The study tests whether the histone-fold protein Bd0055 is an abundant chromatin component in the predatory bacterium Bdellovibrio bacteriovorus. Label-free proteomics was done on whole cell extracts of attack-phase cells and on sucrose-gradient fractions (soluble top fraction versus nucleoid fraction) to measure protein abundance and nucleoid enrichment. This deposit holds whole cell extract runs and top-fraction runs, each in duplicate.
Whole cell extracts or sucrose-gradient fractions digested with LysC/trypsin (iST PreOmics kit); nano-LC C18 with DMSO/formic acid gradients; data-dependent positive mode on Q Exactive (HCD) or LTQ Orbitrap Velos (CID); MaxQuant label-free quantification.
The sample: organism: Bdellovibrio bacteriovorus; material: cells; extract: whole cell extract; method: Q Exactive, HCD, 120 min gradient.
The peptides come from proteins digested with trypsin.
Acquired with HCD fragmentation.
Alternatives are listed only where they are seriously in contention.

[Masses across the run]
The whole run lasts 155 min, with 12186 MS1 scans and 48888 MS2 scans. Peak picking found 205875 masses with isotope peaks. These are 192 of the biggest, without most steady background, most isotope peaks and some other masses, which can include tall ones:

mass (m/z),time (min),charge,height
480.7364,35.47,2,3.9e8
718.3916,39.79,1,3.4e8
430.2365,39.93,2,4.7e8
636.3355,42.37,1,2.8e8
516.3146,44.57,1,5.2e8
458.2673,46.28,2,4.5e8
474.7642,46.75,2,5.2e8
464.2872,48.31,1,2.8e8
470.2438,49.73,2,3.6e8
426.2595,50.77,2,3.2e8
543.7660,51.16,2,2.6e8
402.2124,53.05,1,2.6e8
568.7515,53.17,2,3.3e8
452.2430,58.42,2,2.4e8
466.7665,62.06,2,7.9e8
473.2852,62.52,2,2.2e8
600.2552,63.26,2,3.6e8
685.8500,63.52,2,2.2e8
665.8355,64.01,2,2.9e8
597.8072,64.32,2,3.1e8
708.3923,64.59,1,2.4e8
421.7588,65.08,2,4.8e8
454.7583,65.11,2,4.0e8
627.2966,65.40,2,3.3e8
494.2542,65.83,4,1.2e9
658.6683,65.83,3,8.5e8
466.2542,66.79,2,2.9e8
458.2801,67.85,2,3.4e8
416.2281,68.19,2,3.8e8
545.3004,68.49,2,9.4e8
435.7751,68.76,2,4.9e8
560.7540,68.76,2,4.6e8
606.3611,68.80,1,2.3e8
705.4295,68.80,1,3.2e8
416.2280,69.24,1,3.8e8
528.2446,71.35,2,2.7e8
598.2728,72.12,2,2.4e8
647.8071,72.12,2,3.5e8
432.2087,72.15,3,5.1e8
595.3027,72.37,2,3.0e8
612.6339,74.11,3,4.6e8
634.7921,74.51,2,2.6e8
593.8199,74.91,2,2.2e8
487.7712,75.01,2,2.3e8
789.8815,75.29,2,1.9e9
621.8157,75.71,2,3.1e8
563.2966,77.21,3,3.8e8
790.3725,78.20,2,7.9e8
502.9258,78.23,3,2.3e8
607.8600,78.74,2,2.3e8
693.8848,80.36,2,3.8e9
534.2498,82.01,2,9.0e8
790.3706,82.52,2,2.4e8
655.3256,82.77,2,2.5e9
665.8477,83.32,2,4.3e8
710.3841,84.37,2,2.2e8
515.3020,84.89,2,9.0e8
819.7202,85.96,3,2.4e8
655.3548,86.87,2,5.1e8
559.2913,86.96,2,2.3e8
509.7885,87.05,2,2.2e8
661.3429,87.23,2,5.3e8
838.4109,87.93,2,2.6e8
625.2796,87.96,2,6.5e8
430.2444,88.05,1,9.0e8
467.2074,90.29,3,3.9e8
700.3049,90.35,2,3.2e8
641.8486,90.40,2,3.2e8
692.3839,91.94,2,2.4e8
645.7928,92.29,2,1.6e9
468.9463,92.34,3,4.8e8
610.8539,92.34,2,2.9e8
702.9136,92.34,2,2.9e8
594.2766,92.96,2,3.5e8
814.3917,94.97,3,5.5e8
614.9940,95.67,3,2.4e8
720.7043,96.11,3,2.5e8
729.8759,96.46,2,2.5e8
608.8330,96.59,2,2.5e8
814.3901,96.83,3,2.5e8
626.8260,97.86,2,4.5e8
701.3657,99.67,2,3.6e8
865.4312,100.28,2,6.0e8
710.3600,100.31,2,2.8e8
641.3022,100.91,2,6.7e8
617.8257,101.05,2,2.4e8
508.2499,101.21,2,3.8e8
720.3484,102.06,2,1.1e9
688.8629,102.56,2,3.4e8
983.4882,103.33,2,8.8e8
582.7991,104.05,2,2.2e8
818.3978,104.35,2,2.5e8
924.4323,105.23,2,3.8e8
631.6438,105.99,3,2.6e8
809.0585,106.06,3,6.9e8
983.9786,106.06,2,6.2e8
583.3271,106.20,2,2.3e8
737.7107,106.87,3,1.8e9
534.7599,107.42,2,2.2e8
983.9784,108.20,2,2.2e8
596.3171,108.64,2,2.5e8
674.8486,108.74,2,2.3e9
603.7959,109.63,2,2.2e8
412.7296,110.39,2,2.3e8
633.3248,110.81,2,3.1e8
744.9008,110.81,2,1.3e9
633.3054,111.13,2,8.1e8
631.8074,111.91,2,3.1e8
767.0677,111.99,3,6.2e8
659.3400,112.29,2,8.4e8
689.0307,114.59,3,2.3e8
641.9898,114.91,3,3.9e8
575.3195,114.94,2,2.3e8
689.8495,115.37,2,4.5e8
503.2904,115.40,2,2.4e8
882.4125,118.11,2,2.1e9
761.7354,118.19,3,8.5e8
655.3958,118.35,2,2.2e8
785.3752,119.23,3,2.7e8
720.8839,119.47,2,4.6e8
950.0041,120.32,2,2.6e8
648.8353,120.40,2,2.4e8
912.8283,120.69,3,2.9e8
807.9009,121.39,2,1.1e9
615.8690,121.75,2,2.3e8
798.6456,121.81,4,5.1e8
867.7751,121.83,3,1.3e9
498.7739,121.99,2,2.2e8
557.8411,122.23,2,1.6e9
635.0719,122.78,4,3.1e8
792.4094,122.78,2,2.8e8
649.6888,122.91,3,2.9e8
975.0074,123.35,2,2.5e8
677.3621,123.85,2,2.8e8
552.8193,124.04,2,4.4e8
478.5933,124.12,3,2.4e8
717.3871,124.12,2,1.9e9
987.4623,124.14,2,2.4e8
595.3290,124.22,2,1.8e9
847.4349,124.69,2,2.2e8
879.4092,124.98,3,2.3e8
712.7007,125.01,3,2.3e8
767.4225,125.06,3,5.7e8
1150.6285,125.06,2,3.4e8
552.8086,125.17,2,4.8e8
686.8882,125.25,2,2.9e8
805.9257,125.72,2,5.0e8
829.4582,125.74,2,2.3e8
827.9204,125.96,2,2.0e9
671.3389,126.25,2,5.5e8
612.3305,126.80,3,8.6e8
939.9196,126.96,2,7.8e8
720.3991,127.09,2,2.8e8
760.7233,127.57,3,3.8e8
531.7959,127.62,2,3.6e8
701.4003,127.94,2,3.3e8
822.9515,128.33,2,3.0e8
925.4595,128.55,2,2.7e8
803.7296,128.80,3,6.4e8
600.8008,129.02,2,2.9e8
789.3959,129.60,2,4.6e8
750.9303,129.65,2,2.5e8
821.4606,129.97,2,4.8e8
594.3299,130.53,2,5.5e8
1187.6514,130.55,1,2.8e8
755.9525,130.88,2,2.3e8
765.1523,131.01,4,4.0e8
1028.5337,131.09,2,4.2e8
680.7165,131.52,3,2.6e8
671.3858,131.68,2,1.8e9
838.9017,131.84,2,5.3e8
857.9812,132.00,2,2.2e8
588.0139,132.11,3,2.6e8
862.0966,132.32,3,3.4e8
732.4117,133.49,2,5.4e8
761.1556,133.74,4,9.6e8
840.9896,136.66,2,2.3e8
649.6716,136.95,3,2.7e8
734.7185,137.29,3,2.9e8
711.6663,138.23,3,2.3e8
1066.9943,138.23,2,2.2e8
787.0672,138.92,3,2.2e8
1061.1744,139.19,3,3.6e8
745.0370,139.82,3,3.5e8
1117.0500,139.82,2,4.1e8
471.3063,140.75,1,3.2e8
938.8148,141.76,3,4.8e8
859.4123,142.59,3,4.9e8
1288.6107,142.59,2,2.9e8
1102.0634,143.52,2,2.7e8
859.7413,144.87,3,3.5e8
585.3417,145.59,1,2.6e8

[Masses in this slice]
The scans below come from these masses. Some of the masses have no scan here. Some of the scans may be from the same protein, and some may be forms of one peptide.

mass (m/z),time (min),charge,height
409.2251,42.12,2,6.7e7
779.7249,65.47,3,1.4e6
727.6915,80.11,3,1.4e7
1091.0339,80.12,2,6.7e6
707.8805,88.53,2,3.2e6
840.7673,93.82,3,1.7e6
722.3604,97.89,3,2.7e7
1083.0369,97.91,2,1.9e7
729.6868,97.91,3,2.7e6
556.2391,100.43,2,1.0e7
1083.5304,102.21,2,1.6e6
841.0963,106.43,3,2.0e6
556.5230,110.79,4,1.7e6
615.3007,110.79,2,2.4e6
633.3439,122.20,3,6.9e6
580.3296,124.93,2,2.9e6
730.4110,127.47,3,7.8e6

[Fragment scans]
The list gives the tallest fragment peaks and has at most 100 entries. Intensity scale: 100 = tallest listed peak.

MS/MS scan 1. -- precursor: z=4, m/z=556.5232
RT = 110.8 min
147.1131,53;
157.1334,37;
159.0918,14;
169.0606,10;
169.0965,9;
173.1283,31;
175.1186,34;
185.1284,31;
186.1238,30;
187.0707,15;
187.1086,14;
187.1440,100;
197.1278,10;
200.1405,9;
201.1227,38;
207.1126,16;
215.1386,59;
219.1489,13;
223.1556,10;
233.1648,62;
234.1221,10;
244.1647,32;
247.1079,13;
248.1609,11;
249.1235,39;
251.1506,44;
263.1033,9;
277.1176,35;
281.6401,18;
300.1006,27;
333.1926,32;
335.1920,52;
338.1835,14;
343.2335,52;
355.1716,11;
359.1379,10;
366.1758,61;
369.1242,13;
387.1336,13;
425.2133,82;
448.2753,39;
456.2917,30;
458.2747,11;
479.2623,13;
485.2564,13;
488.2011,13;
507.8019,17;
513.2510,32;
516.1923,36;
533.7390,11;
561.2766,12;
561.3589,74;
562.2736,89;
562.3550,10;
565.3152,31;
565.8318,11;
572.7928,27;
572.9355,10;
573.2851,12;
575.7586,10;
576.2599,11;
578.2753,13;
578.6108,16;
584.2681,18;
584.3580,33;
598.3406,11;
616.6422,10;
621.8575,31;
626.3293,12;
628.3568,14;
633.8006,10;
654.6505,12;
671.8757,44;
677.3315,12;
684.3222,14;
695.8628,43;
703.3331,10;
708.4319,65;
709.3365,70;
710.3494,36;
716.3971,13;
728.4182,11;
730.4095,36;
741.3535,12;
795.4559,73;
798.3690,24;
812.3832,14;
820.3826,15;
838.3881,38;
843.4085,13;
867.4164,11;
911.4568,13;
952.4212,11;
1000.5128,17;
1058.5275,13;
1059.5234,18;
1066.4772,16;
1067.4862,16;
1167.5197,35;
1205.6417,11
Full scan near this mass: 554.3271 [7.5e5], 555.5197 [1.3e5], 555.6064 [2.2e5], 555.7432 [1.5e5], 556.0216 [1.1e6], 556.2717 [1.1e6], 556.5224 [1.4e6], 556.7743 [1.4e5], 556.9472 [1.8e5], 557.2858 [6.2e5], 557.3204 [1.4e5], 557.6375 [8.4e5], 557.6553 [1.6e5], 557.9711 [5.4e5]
Interpreted peaks: 562.2736 (y4); 425.2133 (y3); 709.3365 (y5); 233.1648 (a2); 366.1758 (int(DLH)); 838.3881 (y6); 1167.5197 (y9); 175.1186 (y1); 798.3690 (y13^2); 584.2681 (y9^2); 281.6401 (y4^2); 1067.4862 (y8 M+1); 1066.4772 (y8); 578.6108 (y14^3 M+1); 820.3826 (y6-H2O); 684.3222 (y11^2); 338.1835 (y2); 479.2623 (int(DLHI)); 578.2753 (y14^3); 626.3293 (b5); 576.2599 (y9-NH3^2 M+1); 355.1716 (y5^2); 952.4212 (y7); 533.7390 (y8^2); 703.3331 (y17^3); 633.8006 (y10^2); 575.7586 (y9-NH3^2)
Proposed peptides: {"LFDLHIDTVTNNEFHSYR as its M+2 isotope": "high"}
Source protein: Purine nucleoside phosphorylase (Bd3792, Q6MGX7)

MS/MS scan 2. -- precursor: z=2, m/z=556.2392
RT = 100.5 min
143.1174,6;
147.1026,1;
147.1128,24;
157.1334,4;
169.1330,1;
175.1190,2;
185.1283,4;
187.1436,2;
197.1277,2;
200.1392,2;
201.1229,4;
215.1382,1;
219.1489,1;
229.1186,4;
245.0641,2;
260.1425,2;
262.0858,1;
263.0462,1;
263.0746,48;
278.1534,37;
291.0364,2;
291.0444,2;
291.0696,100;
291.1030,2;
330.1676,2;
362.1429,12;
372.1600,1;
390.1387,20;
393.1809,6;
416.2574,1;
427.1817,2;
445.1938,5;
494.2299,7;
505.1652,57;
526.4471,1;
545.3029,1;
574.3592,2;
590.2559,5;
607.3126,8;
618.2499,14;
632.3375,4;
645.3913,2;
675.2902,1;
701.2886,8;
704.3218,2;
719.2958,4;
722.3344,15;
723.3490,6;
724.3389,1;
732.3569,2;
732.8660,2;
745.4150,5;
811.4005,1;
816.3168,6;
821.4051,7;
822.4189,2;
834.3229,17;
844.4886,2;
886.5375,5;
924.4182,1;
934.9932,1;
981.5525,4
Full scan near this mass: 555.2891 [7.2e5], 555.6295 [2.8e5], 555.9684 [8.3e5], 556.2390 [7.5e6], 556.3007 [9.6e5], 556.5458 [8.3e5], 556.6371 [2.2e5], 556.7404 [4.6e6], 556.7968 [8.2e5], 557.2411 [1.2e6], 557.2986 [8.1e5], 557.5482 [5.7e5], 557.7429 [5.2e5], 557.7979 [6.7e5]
Interpreted peaks: none made
Proposed peptides: unknown

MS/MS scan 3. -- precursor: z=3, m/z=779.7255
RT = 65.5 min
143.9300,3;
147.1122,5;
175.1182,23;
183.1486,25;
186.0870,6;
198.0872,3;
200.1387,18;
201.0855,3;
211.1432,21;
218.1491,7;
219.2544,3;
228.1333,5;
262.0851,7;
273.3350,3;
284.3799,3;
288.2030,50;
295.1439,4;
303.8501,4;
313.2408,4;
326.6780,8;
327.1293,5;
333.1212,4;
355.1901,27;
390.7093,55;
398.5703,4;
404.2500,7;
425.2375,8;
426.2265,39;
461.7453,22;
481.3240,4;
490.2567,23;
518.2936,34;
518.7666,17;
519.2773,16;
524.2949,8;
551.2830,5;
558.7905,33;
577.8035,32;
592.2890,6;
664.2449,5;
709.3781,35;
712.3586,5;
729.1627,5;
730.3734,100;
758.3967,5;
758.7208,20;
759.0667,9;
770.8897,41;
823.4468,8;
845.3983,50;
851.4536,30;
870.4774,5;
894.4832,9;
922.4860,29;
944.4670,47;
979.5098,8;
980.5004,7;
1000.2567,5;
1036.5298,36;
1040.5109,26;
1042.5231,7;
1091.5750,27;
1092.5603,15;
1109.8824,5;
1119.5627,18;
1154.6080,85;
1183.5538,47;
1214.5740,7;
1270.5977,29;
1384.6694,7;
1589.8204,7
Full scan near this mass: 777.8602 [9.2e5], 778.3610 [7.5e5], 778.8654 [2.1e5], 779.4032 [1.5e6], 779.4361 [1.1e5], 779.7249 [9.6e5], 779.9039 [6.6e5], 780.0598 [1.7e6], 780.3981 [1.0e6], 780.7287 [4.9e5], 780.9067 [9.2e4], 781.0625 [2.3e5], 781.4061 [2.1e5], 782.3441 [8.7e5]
Interpreted peaks: 730.3734 (y7); 1154.6080 (y11); 390.7093 (b10^2); 845.3983 (y8); 944.4670 (y9); 1183.5538 (b15); 426.2265 (b11^2); 1036.5298 (b14); 709.3781 (b9); 577.8035 (y11^2); 851.4536 (b11); 922.4860 (b12); 355.1901 (b9^2); 1040.5109 (y10-NH3); 183.1486 (int(PL-CO)); 490.2567 (b13^2); 461.7453 (b12^2); 211.1432 (int(PL)); 1119.5627 (b15-CH4SO); 200.1387 (y2-H2O); 518.7666 (b14^2); 519.2773 (y5); 326.6780 (b8^2); 425.2375 (int(PLVD)); 524.2949 (b6); 979.5098 (b13); 823.4468 (a11); 218.1491 (y2); 404.2500 (y4); 262.0851 (int(GGM[Oxidation])); 592.2890 (b15^2); 186.0870 (int(AGG)); 758.3967 (p-CH4SO^3); 327.1293 (int(DPN)); 712.3586 (y7-H2O); 147.1122 (y1); 333.1212 (int(AGGM[Oxidation]))
Proposed peptides: {"RGAAPAAGGAAAGGM[Oxidation]PLVDPNDSVAK": "high"}
Source protein: High-potential iron-sulfur protein (Bd1802, Q6MM43)

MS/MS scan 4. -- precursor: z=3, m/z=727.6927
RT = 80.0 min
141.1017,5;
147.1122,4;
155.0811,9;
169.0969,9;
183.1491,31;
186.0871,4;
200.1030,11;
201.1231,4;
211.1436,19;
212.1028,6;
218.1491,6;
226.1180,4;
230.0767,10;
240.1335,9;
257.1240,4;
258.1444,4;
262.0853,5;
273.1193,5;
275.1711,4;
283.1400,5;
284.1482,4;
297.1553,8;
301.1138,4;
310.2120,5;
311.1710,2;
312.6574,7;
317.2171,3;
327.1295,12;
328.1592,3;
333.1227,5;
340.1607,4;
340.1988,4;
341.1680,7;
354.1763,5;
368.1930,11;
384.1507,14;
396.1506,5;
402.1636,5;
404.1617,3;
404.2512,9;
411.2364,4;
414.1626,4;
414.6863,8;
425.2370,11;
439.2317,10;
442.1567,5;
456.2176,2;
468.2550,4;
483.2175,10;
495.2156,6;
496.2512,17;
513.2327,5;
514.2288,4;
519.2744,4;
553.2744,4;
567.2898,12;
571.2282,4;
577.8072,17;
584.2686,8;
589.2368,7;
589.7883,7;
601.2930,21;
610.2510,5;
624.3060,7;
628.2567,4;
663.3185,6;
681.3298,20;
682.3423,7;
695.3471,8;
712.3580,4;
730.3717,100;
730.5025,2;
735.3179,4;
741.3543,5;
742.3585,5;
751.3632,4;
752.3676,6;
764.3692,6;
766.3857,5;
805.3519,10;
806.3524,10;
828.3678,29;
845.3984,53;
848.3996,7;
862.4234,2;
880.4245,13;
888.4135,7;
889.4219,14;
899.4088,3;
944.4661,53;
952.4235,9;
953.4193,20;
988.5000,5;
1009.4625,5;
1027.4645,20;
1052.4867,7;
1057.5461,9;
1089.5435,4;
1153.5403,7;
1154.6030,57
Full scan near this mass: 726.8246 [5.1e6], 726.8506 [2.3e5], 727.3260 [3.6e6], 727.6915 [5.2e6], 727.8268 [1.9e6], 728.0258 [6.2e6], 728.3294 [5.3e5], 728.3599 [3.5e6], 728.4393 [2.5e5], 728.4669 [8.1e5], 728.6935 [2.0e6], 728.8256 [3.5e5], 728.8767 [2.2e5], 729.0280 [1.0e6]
Against scan 3, the neutral mass is about 156.10 Da lighter. Shared peaks include scan 3's y2, y4, y5, y7, y8, y9, y11 and y11^2. Moved by the same mass: that scan's b6 to 368.1930 (b5 here), b9 to 553.2744 (b8 here), b11 to 695.3471 (b10 here), b12 to 766.3857 (b11 here), b14 to 880.4245 (b13 here).
Interpreted peaks: 730.3717 (y7); 1154.6030 (y11); 845.3984 (y8); 944.4661 (y9); 183.1491 (int(PL-CO)); 828.3678 (y8-NH3); 1027.4645 (b14); 211.1436 (int(PL)); 496.2512 (b7); 577.8072 (y11^2); 880.4245 (b13); 327.1295 (int(DPN)); 368.1930 (b5); 200.1030 (b3); 425.2370 (int(PLVD)); 230.0767 (int(ND)); 439.2317 (b6); 404.2512 (y4); 169.0969 (int(AP)); 1057.5461 (y10); 240.1335 (int(AAP)); 414.6863 (y8-NH3^2); 695.3471 (b10); 297.1553 (b4); 584.2686 (int(PNDSVA)); 624.3060 (b9); 218.1491 (y2); 212.1028 (int(PN)); 513.2327 (int(PNDSV)); 262.0853 (int(GGM[Oxidation])); 333.1227 (int(AGGM[Oxidation])); 354.1763 (int(PAAGG)); 141.1017 (int(AP-CO)); 1009.4625 (b14-H2O); 442.1567 (int(DPND)); 310.2120 (int(PLV)); 766.3857 (b11); 519.2744 (y5); 186.0871 (int(AGG)); 257.1240 (int(AAGG)); 414.1626 (int(PNDS)); 411.2364 (a6); 201.1231 (y2-NH3); 468.2550 (a7); 553.2744 (b8); 147.1122 (y1); 258.1444 (int(SVA)); 712.3580 (y7-H2O); 340.1988 (a5); 317.2171 (y3); 311.1710 (int(AAPA)); 862.4234 (b13-H2O)
Proposed peptides: {"GAAPAAGGAAAGGM[Oxidation]PLVDPNDSVAK": "high"}
Source protein: High-potential iron-sulfur protein (Bd1802, Q6MM43)

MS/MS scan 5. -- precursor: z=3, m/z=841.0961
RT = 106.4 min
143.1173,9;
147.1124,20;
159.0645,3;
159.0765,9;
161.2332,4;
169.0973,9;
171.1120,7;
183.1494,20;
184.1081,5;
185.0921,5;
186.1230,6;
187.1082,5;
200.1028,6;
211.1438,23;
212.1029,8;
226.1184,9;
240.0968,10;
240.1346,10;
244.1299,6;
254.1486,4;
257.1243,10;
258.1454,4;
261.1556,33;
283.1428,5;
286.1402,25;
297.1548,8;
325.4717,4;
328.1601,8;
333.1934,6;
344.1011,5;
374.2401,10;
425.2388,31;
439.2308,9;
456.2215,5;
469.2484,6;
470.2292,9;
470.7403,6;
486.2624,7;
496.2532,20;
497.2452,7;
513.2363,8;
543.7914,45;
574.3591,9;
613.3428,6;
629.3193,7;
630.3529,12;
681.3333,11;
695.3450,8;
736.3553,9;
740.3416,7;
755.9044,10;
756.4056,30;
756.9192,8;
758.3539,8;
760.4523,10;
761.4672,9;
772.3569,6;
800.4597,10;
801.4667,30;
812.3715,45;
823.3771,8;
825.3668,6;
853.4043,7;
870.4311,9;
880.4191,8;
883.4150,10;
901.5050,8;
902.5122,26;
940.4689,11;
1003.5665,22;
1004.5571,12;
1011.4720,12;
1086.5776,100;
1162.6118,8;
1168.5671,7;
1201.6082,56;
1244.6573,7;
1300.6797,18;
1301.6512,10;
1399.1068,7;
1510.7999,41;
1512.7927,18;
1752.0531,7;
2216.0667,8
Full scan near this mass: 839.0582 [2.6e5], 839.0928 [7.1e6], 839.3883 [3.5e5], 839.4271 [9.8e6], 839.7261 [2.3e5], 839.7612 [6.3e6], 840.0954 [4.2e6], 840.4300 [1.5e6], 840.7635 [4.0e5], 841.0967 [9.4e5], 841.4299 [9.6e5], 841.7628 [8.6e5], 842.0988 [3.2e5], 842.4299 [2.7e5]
Interpreted peaks: 1086.5776 (y10); 1201.6082 (y11); 543.7914 (y10^2); 1510.7999 (y14); 425.2388 (int(PLVD)); 496.2532 (b7); 147.1124 (y1); 1300.6797 (y12); 1011.4720 (b14); 940.4689 (y19-H2O^2); 257.1243 (int(AAGG)); 760.4523 (y7); 755.9044 (y14^2); 240.1346 (int(AAP)); 574.3591 (y5); 439.2308 (b6); 880.4191 (b13); 297.1548 (b4); 695.3450 (b10); 486.2624 (y9-H2O^2); 200.1028 (b3); 258.1454 (int(SVA))
Proposed peptides: {"GAAPAAGGAAAGGMPLVDPNDSVAK[Carboxymethyl]AVK": "very low"}
Source protein: High-potential iron-sulfur protein (Bd1802, Q6MM43), if the peptide is right

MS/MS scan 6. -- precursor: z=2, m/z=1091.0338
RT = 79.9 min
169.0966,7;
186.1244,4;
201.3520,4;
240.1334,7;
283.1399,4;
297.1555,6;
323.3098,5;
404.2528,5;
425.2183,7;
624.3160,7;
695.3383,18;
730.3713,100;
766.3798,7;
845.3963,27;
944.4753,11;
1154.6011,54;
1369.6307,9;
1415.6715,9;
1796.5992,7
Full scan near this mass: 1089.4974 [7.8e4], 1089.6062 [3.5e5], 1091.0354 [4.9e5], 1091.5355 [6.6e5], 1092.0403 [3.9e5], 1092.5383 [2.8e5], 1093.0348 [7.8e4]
The same neutral mass as scan 4, at another charge and at about the same time. Recurring here: that scan's b9, b10, b11, y4, y7, y8, y9 and y11.
Interpreted peaks: 730.3713 (y7); 1154.6011 (y11); 845.3963 (y8); 695.3383 (b10); 944.4753 (y9); 1415.6715 (y14); 240.1334 (int(AAP)); 169.0966 (int(AP)); 624.3160 (b9); 766.3798 (b11); 297.1555 (b4); 404.2528 (y4)
Proposed peptides: {"GAAPAAGGAAAGGM[Oxidation]PLVDPNDSVAK": "fairly high"}
Source protein: High-potential iron-sulfur protein (Bd1802, Q6MM43)

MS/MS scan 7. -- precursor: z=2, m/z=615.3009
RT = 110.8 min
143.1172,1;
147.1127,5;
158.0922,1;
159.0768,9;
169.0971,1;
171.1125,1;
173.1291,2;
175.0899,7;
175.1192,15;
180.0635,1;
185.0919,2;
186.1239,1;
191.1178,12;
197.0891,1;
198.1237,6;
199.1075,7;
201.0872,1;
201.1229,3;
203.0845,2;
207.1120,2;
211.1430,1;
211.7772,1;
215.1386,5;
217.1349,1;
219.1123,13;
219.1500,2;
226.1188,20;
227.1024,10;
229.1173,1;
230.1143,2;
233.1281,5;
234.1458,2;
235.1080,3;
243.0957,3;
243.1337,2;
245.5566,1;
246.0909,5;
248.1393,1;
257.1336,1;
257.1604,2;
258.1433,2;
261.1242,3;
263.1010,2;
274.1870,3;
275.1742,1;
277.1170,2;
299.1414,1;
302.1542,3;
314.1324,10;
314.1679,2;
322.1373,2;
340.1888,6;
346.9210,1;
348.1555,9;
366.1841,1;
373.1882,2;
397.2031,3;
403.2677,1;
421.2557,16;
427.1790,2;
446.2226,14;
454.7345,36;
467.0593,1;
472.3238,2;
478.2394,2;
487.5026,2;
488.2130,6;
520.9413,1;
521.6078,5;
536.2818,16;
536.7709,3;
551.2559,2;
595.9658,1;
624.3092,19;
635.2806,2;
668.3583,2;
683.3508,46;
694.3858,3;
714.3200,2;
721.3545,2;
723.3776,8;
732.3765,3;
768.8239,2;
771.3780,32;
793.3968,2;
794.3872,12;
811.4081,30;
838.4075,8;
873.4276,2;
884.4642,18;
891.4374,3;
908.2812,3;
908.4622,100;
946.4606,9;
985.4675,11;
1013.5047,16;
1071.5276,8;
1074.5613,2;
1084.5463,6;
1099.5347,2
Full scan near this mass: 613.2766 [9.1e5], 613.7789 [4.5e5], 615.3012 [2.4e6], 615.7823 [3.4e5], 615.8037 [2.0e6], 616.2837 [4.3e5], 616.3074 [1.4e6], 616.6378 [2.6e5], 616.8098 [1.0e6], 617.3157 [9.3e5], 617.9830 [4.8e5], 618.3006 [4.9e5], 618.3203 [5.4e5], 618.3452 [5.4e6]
Interpreted peaks: 908.4622 (y7); 683.3508 (y5); 454.7345 (y7^2); 811.4081 (y6); 226.1188 (int(PQ)); 421.2557 (y3); 536.2818 (y4); 175.1192 (y1); 446.2226 (y7-NH3^2); 794.3872 (y6-NH3); 159.0768 (b2); 1071.5276 (y8); 198.1237 (int(PQ-CO)); 488.2130 (int(PQFD)); 233.1281 (int(YP-CO)); 274.1870 (y2); 397.2031 (y6-H2O^2); 261.1242 (int(YP)); 891.4374 (y7-NH3); 235.1080 (int(AY)); 322.1373 (b3); 793.3968 (y6-H2O); 263.1010 (int(FD)); 257.1604 (y2-NH3); 207.1120 (int(AY-CO)); 373.1882 (int(PQF)); 635.2806 (int(PQFDF)); 158.0922 (y1-NH3)
Proposed peptides: {"SAYPQFDFVR": "high"}
Source protein: Purine nucleoside phosphorylase (Bd3792, Q6MGX7)

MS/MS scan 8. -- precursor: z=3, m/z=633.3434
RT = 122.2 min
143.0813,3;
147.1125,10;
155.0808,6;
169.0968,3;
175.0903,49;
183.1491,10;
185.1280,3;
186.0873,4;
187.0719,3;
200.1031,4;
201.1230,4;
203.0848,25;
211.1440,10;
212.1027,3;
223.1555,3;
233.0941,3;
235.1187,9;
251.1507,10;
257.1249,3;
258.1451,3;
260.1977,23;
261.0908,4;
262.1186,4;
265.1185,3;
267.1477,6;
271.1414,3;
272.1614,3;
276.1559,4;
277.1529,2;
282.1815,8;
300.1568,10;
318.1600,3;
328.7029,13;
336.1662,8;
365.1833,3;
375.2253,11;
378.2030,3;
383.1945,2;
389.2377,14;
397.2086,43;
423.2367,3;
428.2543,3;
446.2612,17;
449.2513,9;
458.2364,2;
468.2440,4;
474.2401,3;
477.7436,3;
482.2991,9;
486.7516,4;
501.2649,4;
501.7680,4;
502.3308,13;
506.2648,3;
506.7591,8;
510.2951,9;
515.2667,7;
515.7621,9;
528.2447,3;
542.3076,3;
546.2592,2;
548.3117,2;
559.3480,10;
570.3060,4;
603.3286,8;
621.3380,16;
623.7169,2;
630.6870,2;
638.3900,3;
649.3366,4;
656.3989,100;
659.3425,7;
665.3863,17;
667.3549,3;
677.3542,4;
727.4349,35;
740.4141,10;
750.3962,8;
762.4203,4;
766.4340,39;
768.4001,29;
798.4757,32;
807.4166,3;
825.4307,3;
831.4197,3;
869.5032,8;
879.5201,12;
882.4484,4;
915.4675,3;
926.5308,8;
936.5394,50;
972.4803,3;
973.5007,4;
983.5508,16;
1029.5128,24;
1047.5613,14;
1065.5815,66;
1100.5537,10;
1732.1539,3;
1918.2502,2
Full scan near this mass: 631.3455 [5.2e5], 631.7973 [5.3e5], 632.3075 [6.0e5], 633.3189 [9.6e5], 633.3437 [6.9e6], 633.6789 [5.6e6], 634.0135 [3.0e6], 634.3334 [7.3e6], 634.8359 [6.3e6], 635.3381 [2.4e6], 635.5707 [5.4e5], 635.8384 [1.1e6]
Interpreted peaks: 656.3989 (y6); 397.2086 (int(PLAD)); 727.4349 (y7); 798.4757 (y8); 768.4001 (b7); 1029.5128 (b10); 260.1977 (y2); 446.2612 (y4); 983.5508 (y11); 621.3380 (b6); 328.7029 (y6^2); 375.2253 (y3); 740.4141 (a7); 1100.5537 (b11); 183.1491 (int(PL-CO)); 211.1440 (int(PL)); 147.1125 (y1); 559.3480 (y5); 300.1568 (int(LAD)); 251.1507 (int(HI)); 235.1187 (int(PH)); 510.2951 (int(PLADL)); 449.2513 (b4); 603.3286 (b6-H2O); 869.5032 (y9); 336.1662 (b3); 282.1815 (int(APL)); 926.5308 (y10); 750.3962 (b7-H2O); 515.2667 (b10^2); 186.0873 (int(GGA)); 200.1031 (int(GAA)); 486.7516 (b9^2); 262.1186 (int(FGG)); 169.0968 (int(AP)); 667.3549 (int(PHITAF)); 143.0813 (int(AA)); 257.1249 (int(GGAA)); 271.1414 (int(GAAA)); 915.4675 (b8); 506.2648 (b10-H2O^2); 972.4803 (b9); 638.3900 (y6-H2O); 423.2367 (int(HITA)); 185.1280 (int(LA)); 428.2543 (y4-H2O); 477.7436 (b9-H2O^2); 318.1600 (b3-H2O); 187.0719 (int(AD)); 223.1555 (int(HI-CO)); 458.2364 (b8^2)
Proposed peptides: {"TPHITAFFGGAAAPLADLK": "high"}
Source protein: Purine nucleoside phosphorylase (Bd3792, Q6MGX7)

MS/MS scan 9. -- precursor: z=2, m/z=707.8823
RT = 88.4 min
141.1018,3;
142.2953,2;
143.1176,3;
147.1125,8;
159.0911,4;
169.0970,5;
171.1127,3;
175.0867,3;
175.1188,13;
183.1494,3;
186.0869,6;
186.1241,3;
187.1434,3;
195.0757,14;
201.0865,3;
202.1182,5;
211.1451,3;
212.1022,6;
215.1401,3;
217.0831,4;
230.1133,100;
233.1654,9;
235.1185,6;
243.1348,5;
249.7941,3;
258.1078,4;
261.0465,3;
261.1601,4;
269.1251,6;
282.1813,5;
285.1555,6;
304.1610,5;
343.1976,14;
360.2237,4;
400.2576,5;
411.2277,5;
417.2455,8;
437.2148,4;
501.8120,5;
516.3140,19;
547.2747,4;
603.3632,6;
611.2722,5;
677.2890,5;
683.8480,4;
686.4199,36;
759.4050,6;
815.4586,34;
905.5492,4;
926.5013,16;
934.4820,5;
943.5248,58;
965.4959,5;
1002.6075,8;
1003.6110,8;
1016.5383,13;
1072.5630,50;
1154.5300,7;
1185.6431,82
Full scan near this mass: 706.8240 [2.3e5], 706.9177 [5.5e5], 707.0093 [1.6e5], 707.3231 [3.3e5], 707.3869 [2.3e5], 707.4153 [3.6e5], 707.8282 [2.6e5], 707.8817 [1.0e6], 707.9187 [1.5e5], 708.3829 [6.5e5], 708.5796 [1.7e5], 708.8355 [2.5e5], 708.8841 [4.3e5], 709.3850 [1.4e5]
Interpreted peaks: 230.1133 (b2); 1185.6431 (y10); 943.5248 (y8); 1072.5630 (y9); 686.4199 (y6); 815.4586 (y7); 516.3140 (y4); 926.5013 (y8-NH3); 343.1976 (b3); 175.1188 (y1); 417.2455 (y3); 212.1022 (b2-H2O); 304.1610 (y2); 243.1348 (int(LE)); 202.1182 (a2); 258.1078 (int(EQ)); 143.1176 (int(GI-CO)); 171.1127 (int(GI)); 215.1401 (int(LE-CO))
Proposed peptides: {"TQLEQEGIVLER": "high"}
Source protein: Purine nucleoside phosphorylase (Bd3792, Q6MGX7)

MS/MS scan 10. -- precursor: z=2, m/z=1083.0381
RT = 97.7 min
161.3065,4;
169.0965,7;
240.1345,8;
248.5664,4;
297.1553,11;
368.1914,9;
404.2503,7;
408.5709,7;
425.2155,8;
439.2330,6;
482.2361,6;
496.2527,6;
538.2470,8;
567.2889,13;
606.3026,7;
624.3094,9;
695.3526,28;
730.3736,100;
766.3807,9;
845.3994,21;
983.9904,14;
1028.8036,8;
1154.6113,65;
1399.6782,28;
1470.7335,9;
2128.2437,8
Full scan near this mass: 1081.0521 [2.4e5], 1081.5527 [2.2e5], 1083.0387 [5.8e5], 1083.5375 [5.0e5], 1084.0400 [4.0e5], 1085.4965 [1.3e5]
Compared with scan 6, the neutral mass is about 15.99 Da lighter. The peaks in common include that scan's b4, b9, b10, b11, y4, y7, y8 and y11. Shifted by that mass: that scan's y14 to 1399.6782.
Interpreted peaks: 730.3736 (y7); 1154.6113 (y11); 695.3526 (b10); 1399.6782 (y14); 845.3994 (y8); 297.1553 (b4); 368.1914 (b5); 624.3094 (b9); 766.3807 (b11); 1470.7335 (y15); 425.2155 (int(PAAGGA)); 240.1345 (int(AAP)); 606.3026 (b9-H2O); 404.2503 (y4); 169.0965 (int(AP)); 439.2330 (b6); 496.2527 (b7)
Proposed peptides: {"GAAPAAGGAAAGGMPLVDPNDSVAK": "fairly high"}
Source protein: High-potential iron-sulfur protein (Bd1802, Q6MM43)

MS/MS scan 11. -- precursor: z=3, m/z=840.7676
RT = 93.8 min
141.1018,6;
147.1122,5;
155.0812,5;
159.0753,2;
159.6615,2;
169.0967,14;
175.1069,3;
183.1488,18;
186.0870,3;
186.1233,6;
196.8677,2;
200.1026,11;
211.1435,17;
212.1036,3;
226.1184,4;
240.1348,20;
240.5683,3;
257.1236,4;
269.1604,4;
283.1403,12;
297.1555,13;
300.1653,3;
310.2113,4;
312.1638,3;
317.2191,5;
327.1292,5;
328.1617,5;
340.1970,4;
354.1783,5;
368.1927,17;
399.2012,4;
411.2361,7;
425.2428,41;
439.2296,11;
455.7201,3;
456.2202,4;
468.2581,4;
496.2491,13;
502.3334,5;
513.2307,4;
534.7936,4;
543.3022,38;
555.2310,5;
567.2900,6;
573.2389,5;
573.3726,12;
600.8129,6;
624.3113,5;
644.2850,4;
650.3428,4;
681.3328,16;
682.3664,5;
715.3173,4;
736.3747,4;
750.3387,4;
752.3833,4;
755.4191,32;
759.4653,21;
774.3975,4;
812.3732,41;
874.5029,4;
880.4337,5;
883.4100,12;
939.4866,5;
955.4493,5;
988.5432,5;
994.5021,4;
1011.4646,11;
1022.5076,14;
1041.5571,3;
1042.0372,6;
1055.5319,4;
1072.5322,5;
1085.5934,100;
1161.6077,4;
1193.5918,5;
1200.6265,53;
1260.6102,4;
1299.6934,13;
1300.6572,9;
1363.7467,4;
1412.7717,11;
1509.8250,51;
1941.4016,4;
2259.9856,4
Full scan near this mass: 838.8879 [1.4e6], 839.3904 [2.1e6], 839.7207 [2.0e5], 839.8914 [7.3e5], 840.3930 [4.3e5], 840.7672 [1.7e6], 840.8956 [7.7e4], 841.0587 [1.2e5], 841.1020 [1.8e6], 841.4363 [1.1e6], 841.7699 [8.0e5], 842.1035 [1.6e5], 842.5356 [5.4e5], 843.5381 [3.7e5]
Relative to scan 10, the neutral mass is about 355.22 Da heavier. Recurring here: scan 10's b4, b5, b6, b7 and b9. Moved by the same mass: that scan's y4 to 759.4653 (y7 here), y7 to 1085.5934 (y10 here), y8 to 1200.6265 (y11 here), y11 to 1509.8250 (y14 here).
Interpreted peaks: 1085.5934 (y10); 1200.6265 (y11); 1509.8250 (y14); 543.3022 (y10^2); 755.4191 (y14^2); 759.4653 (y7); 240.1348 (int(AAP)); 183.1488 (int(PL-CO)); 211.1435 (int(PL)); 368.1927 (b5); 169.0967 (int(AP)); 297.1555 (b4); 1299.6934 (y12); 496.2491 (b7); 573.3726 (y5); 200.1026 (b3); 439.2296 (b6); 1011.4646 (b14); 1412.7717 (y13); 411.2361 (a6); 141.1018 (int(AP-CO)); 600.8129 (y11^2); 147.1122 (y1); 880.4337 (b13); 317.2191 (y3); 354.1783 (int(PAAGG)); 988.5432 (y9); 624.3113 (b9); 502.3334 (y4); 327.1292 (int(DPN)); 874.5029 (y8); 257.1236 (int(AAGG)); 310.2113 (int(PLV)); 468.2581 (a7); 650.3428 (y12^2); 774.3975 (y25^3); 340.1970 (a5); 534.7936 (y10-NH3^2); 513.2307 (int(PNDSV)); 269.1604 (a4); 186.0870 (int(AGG)); 212.1036 (int(PN))
Proposed peptides: {"GAAPAAGGAAAGGMPLVDPNDSVAK[Carbamidomethyl]AVK": "fairly high"}
Source protein: High-potential iron-sulfur protein (Bd1802, Q6MM43)

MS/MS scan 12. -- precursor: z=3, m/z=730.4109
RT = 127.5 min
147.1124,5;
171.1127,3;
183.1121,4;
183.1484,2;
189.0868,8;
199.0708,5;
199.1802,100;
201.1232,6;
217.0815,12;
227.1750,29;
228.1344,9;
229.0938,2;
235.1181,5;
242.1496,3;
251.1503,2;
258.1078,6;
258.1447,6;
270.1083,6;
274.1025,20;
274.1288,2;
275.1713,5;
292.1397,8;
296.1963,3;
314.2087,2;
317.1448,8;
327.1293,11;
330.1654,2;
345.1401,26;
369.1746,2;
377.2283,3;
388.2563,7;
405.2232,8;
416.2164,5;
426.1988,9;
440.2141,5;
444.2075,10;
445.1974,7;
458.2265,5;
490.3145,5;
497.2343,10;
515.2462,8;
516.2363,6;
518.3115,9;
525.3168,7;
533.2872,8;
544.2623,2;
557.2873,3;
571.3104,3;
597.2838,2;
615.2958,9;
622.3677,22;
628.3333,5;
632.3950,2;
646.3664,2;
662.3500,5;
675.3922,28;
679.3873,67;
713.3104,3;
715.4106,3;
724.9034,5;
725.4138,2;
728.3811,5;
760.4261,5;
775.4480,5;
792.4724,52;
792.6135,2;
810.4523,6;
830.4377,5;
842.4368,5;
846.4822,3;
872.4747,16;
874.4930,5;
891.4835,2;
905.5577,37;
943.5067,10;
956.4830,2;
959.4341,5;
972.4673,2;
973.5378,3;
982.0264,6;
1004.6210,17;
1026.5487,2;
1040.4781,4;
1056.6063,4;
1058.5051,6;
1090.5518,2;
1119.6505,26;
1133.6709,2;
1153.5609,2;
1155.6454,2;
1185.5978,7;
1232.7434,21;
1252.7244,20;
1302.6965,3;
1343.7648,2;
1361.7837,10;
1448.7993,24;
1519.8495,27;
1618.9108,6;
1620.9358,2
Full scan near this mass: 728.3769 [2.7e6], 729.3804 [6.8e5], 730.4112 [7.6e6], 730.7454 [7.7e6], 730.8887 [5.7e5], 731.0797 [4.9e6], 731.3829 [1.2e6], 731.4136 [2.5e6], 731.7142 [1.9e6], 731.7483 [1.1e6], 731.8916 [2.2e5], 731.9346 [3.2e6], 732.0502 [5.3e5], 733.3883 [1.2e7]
Interpreted peaks: 199.1802 (a2); 679.3873 (y6); 792.4724 (y7); 905.5577 (y8); 227.1750 (b2); 1519.8495 (y14); 345.1401 (int(SEGA)); 1119.6505 (y10); 1448.7993 (y13); 622.3677 (y5); 1232.7434 (y11); 274.1025 (int(SEG)); 1004.6210 (y9); 217.0815 (int(SE)); 1361.7837 (y12); 228.1344 (int(GAV)); 405.2232 (int(IGPH)); 189.0868 (int(SE-CO)); 292.1397 (int(GPH)); 1185.5978 (b12); 388.2563 (y3); 525.3168 (y4); 258.1447 (y2-NH3); 982.0264 (y19^2); 1618.9108 (y15); 258.1078 (int(EGA)); 201.1232 (int(IS)); 760.4261 (y14^2); 147.1124 (y1); 235.1181 (int(PH)); 199.0708 (int(SE-H2O)); 275.1713 (y2); 775.4480 (y7-NH3); 724.9034 (y13^2); 183.1121 (int(IS-H2O)); 171.1127 (int(AV)); 296.1963 (b3-H2O); 571.3104 (b6); 242.1496 (int(IQ)); 330.1654 (int(ISE)); 314.2087 (b3); 1343.7648 (y12-H2O); 251.1503 (int(HI))
Proposed peptides: {"LISEGAVASELDVIIGPHIQK": "high"}
Source protein: Purine nucleoside phosphorylase (Bd3792, Q6MGX7)

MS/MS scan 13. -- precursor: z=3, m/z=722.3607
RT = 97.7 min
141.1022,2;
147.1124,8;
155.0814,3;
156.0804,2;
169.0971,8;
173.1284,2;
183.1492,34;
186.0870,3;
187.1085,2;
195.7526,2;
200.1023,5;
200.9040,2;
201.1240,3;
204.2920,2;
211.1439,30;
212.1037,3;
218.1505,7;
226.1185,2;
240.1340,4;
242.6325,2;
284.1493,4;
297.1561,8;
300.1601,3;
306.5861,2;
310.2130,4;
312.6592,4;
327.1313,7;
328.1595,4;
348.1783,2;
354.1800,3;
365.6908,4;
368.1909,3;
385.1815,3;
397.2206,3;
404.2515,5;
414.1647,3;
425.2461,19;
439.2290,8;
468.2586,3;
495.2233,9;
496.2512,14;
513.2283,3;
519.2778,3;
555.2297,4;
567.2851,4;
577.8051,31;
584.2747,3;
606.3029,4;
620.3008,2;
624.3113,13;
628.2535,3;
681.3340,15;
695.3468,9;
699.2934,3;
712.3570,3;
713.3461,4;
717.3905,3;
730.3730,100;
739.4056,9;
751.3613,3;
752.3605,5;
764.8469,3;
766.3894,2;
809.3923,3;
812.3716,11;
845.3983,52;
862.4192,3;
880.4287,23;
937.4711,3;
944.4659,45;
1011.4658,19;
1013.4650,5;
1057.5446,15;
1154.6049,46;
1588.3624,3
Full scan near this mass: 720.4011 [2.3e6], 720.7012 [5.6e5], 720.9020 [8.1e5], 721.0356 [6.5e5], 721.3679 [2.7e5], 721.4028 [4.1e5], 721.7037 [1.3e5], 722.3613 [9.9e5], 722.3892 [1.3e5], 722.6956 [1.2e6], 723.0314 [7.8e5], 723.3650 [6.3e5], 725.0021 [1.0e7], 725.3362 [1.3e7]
The same neutral mass as scan 10, at another charge and at about the same time. Recurring here: that scan's b7, b9, b10, b11, y4, y7, y8 and y11.
Interpreted peaks: 730.3730 (y7); 845.3983 (y8); 1154.6049 (y11); 944.4659 (y9); 183.1492 (int(PL-CO)); 577.8051 (y11^2); 211.1439 (int(PL)); 880.4287 (b13); 1011.4658 (b14); 1057.5446 (y10); 496.2512 (b7); 624.3113 (b9); 695.3468 (b10); 147.1124 (y1); 169.0971 (int(AP)); 439.2290 (b6); 297.1561 (b4); 327.1313 (int(DPN)); 218.1505 (y2); 200.1023 (b3); 404.2515 (y4); 310.2130 (int(PLV)); 240.1340 (int(AAP)); 365.6908 (y7^2); 606.3029 (b9-H2O); 713.3461 (y7-NH3); 712.3570 (y7-H2O); 414.1647 (int(PNDS)); 862.4192 (b13-H2O); 513.2283 (int(PNDSV)); 519.2778 (y5); 368.1909 (b5); 354.1800 (int(PAAGG)); 212.1037 (int(PN)); 186.0870 (int(AGG)); 468.2586 (a7); 201.1240 (y2-NH3); 766.3894 (b11); 141.1022 (int(AP-CO)); 187.1085 (int(SV))
Proposed peptides: {"GAAPAAGGAAAGGMPLVDPNDSVAK": "high"}
Source protein: High-potential iron-sulfur protein (Bd1802, Q6MM43)

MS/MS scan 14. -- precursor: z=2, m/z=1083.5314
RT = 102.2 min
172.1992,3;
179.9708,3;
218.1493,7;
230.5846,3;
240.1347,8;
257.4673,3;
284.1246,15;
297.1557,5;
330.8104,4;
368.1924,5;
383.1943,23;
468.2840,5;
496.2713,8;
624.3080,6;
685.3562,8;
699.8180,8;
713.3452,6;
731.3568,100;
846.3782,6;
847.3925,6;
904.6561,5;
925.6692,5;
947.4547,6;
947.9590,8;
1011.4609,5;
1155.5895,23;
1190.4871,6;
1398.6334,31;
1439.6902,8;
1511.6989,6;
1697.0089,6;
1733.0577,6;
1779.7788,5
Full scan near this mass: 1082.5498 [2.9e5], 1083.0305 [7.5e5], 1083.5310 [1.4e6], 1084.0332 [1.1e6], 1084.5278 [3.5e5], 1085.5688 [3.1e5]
Compared with scan 10, the neutral mass is about 0.99 Da heavier. Shared peaks include scan 10's b4, b5 and b9. Shifted by that mass: that scan's y7 to 731.3568, y8 to 846.3782, y11 to 1155.5895.
Interpreted peaks: 731.3568 (y7); 1155.5895 (y11); 240.1347 (int(AAP)); 218.1493 (y2); 846.3782 (y8); 624.3080 (b9); 713.3452 (y7-H2O); 1011.4609 (b14); 297.1557 (b4); 368.1924 (b5)
Proposed peptides: {"GAAPAAGGAAAGGMPLVDPN[Deamidated]DSVAK": "medium"}
Source protein: High-potential iron-sulfur protein (Bd1802, Q6MM43), if the peptide is right

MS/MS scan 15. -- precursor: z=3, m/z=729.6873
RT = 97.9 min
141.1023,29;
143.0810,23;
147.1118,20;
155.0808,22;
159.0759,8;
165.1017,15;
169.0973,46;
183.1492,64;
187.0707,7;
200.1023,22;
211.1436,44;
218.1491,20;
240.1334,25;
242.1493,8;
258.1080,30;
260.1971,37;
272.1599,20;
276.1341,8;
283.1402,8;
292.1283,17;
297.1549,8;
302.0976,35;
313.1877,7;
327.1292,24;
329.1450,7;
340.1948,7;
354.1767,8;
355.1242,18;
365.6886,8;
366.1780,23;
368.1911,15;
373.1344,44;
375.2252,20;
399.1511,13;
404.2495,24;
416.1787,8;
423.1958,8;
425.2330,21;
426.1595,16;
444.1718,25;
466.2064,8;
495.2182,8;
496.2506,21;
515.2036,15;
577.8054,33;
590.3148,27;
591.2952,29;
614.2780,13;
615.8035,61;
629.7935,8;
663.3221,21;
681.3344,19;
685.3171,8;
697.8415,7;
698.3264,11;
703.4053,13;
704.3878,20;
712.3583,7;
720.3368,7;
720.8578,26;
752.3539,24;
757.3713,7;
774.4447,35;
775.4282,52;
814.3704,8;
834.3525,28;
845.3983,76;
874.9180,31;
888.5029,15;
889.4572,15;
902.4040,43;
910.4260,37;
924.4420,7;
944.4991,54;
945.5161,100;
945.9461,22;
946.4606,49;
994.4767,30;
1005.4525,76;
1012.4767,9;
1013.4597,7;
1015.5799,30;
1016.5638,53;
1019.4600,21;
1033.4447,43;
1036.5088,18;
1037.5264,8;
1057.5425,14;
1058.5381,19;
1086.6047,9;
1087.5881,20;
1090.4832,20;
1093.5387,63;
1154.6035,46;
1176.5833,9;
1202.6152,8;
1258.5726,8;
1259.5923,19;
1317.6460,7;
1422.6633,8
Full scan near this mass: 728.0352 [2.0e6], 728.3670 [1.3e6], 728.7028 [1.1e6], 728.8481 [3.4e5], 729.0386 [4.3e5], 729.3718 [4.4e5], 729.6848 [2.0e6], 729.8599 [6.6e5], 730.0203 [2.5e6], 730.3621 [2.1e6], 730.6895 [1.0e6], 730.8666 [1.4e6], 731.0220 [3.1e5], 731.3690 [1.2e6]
Interpreted peaks: none made
Proposed peptides: none found

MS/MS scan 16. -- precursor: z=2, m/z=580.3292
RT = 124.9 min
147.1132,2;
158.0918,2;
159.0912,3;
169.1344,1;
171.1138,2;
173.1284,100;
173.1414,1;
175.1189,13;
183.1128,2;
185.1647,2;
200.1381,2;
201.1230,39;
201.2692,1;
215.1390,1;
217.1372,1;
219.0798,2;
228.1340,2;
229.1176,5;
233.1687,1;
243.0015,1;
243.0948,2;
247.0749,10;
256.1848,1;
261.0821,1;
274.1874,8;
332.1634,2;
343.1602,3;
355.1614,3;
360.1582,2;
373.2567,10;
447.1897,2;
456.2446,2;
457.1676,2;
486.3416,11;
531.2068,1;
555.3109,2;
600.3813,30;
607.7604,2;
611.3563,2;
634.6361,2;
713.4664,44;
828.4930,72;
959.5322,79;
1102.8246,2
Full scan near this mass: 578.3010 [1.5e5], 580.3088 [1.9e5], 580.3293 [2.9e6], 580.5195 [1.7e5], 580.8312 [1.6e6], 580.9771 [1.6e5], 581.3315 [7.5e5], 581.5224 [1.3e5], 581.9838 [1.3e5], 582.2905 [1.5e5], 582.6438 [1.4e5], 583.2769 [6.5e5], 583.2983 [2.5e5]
Interpreted peaks: 173.1284 (a2); 959.5322 (y8); 828.4930 (y7); 713.4664 (y6); 201.1230 (b2); 600.3813 (y5); 175.1189 (y1); 486.3416 (y4); 373.2567 (y3); 247.0749 (int(MD)); 274.1874 (y2); 229.1176 (int(DL)); 343.1602 (int(DLN)); 332.1634 (b3); 360.1582 (int(LMD)); 447.1897 (b4); 228.1340 (int(LN)); 183.1128 (b2-H2O); 158.0918 (y1-NH3); 456.2446 (int(DLNL)); 219.0798 (int(MD-CO)); 200.1381 (int(LN-CO))
Proposed peptides: {"SLMDLNLVVR": "high"}
Source protein: Purine nucleoside phosphorylase (Bd3792, Q6MGX7)

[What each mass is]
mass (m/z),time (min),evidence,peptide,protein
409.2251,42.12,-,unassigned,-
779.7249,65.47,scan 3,RGAAPAAGGAAAGGM[Oxidation]PLVDPNDSVAK,High-potential iron-sulfur protein (Q6MM43)
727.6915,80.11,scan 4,GAAPAAGGAAAGGM[Oxidation]PLVDPNDSVAK,High-potential iron-sulfur protein (Q6MM43)
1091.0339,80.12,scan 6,GAAPAAGGAAAGGM[Oxidation]PLVDPNDSVAK,High-potential iron-sulfur protein (Q6MM43)
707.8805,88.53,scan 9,TQLEQEGIVLER,Purine nucleoside phosphorylase (Q6MGX7)
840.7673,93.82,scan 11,GAAPAAGGAAAGGMPLVDPNDSVAK[Carbamidomethyl]AVK,High-potential iron-sulfur protein (Q6MM43)
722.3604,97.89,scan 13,GAAPAAGGAAAGGMPLVDPNDSVAK,High-potential iron-sulfur protein (Q6MM43)
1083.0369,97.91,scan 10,GAAPAAGGAAAGGMPLVDPNDSVAK,High-potential iron-sulfur protein (Q6MM43)
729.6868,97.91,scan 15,unassigned,-
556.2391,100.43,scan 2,unassigned,-
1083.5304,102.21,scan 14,GAAPAAGGAAAGGMPLVDPN[Deamidated]DSVAK (uncertain),"High-potential iron-sulfur protein (Q6MM43), if the peptide is right"
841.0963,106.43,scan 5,GAAPAAGGAAAGGMPLVDPNDSVAK[Carboxymethyl]AVK (only a guess),"High-potential iron-sulfur protein (Q6MM43), if the peptide is right"
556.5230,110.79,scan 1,LFDLHIDTVTNNEFHSYR as its M+2 isotope,Purine nucleoside phosphorylase (Q6MGX7)
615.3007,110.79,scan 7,SAYPQFDFVR,Purine nucleoside phosphorylase (Q6MGX7)
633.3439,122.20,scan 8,TPHITAFFGGAAAPLADLK,Purine nucleoside phosphorylase (Q6MGX7)
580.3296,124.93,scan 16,SLMDLNLVVR,Purine nucleoside phosphorylase (Q6MGX7)
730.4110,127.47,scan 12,LISEGAVASELDVIIGPHIQK,Purine nucleoside phosphorylase (Q6MGX7)

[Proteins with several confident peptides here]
- Scans 1, 7, 8, 9, 12 and 16: 6 peptides of Purine nucleoside phosphorylase (Bd3792, Q6MGX7). These scans cover residues 14-42, 119-139 and 176-215 of its 232 residues.
- Scans 3, 4, 6, 10, 11 and 13: 3 peptides of High-potential iron-sulfur protein (Bd1802, Q6MM43). These scans cover residues 38-66 of its 123 residues. Scans 5 and 14 may belong here too.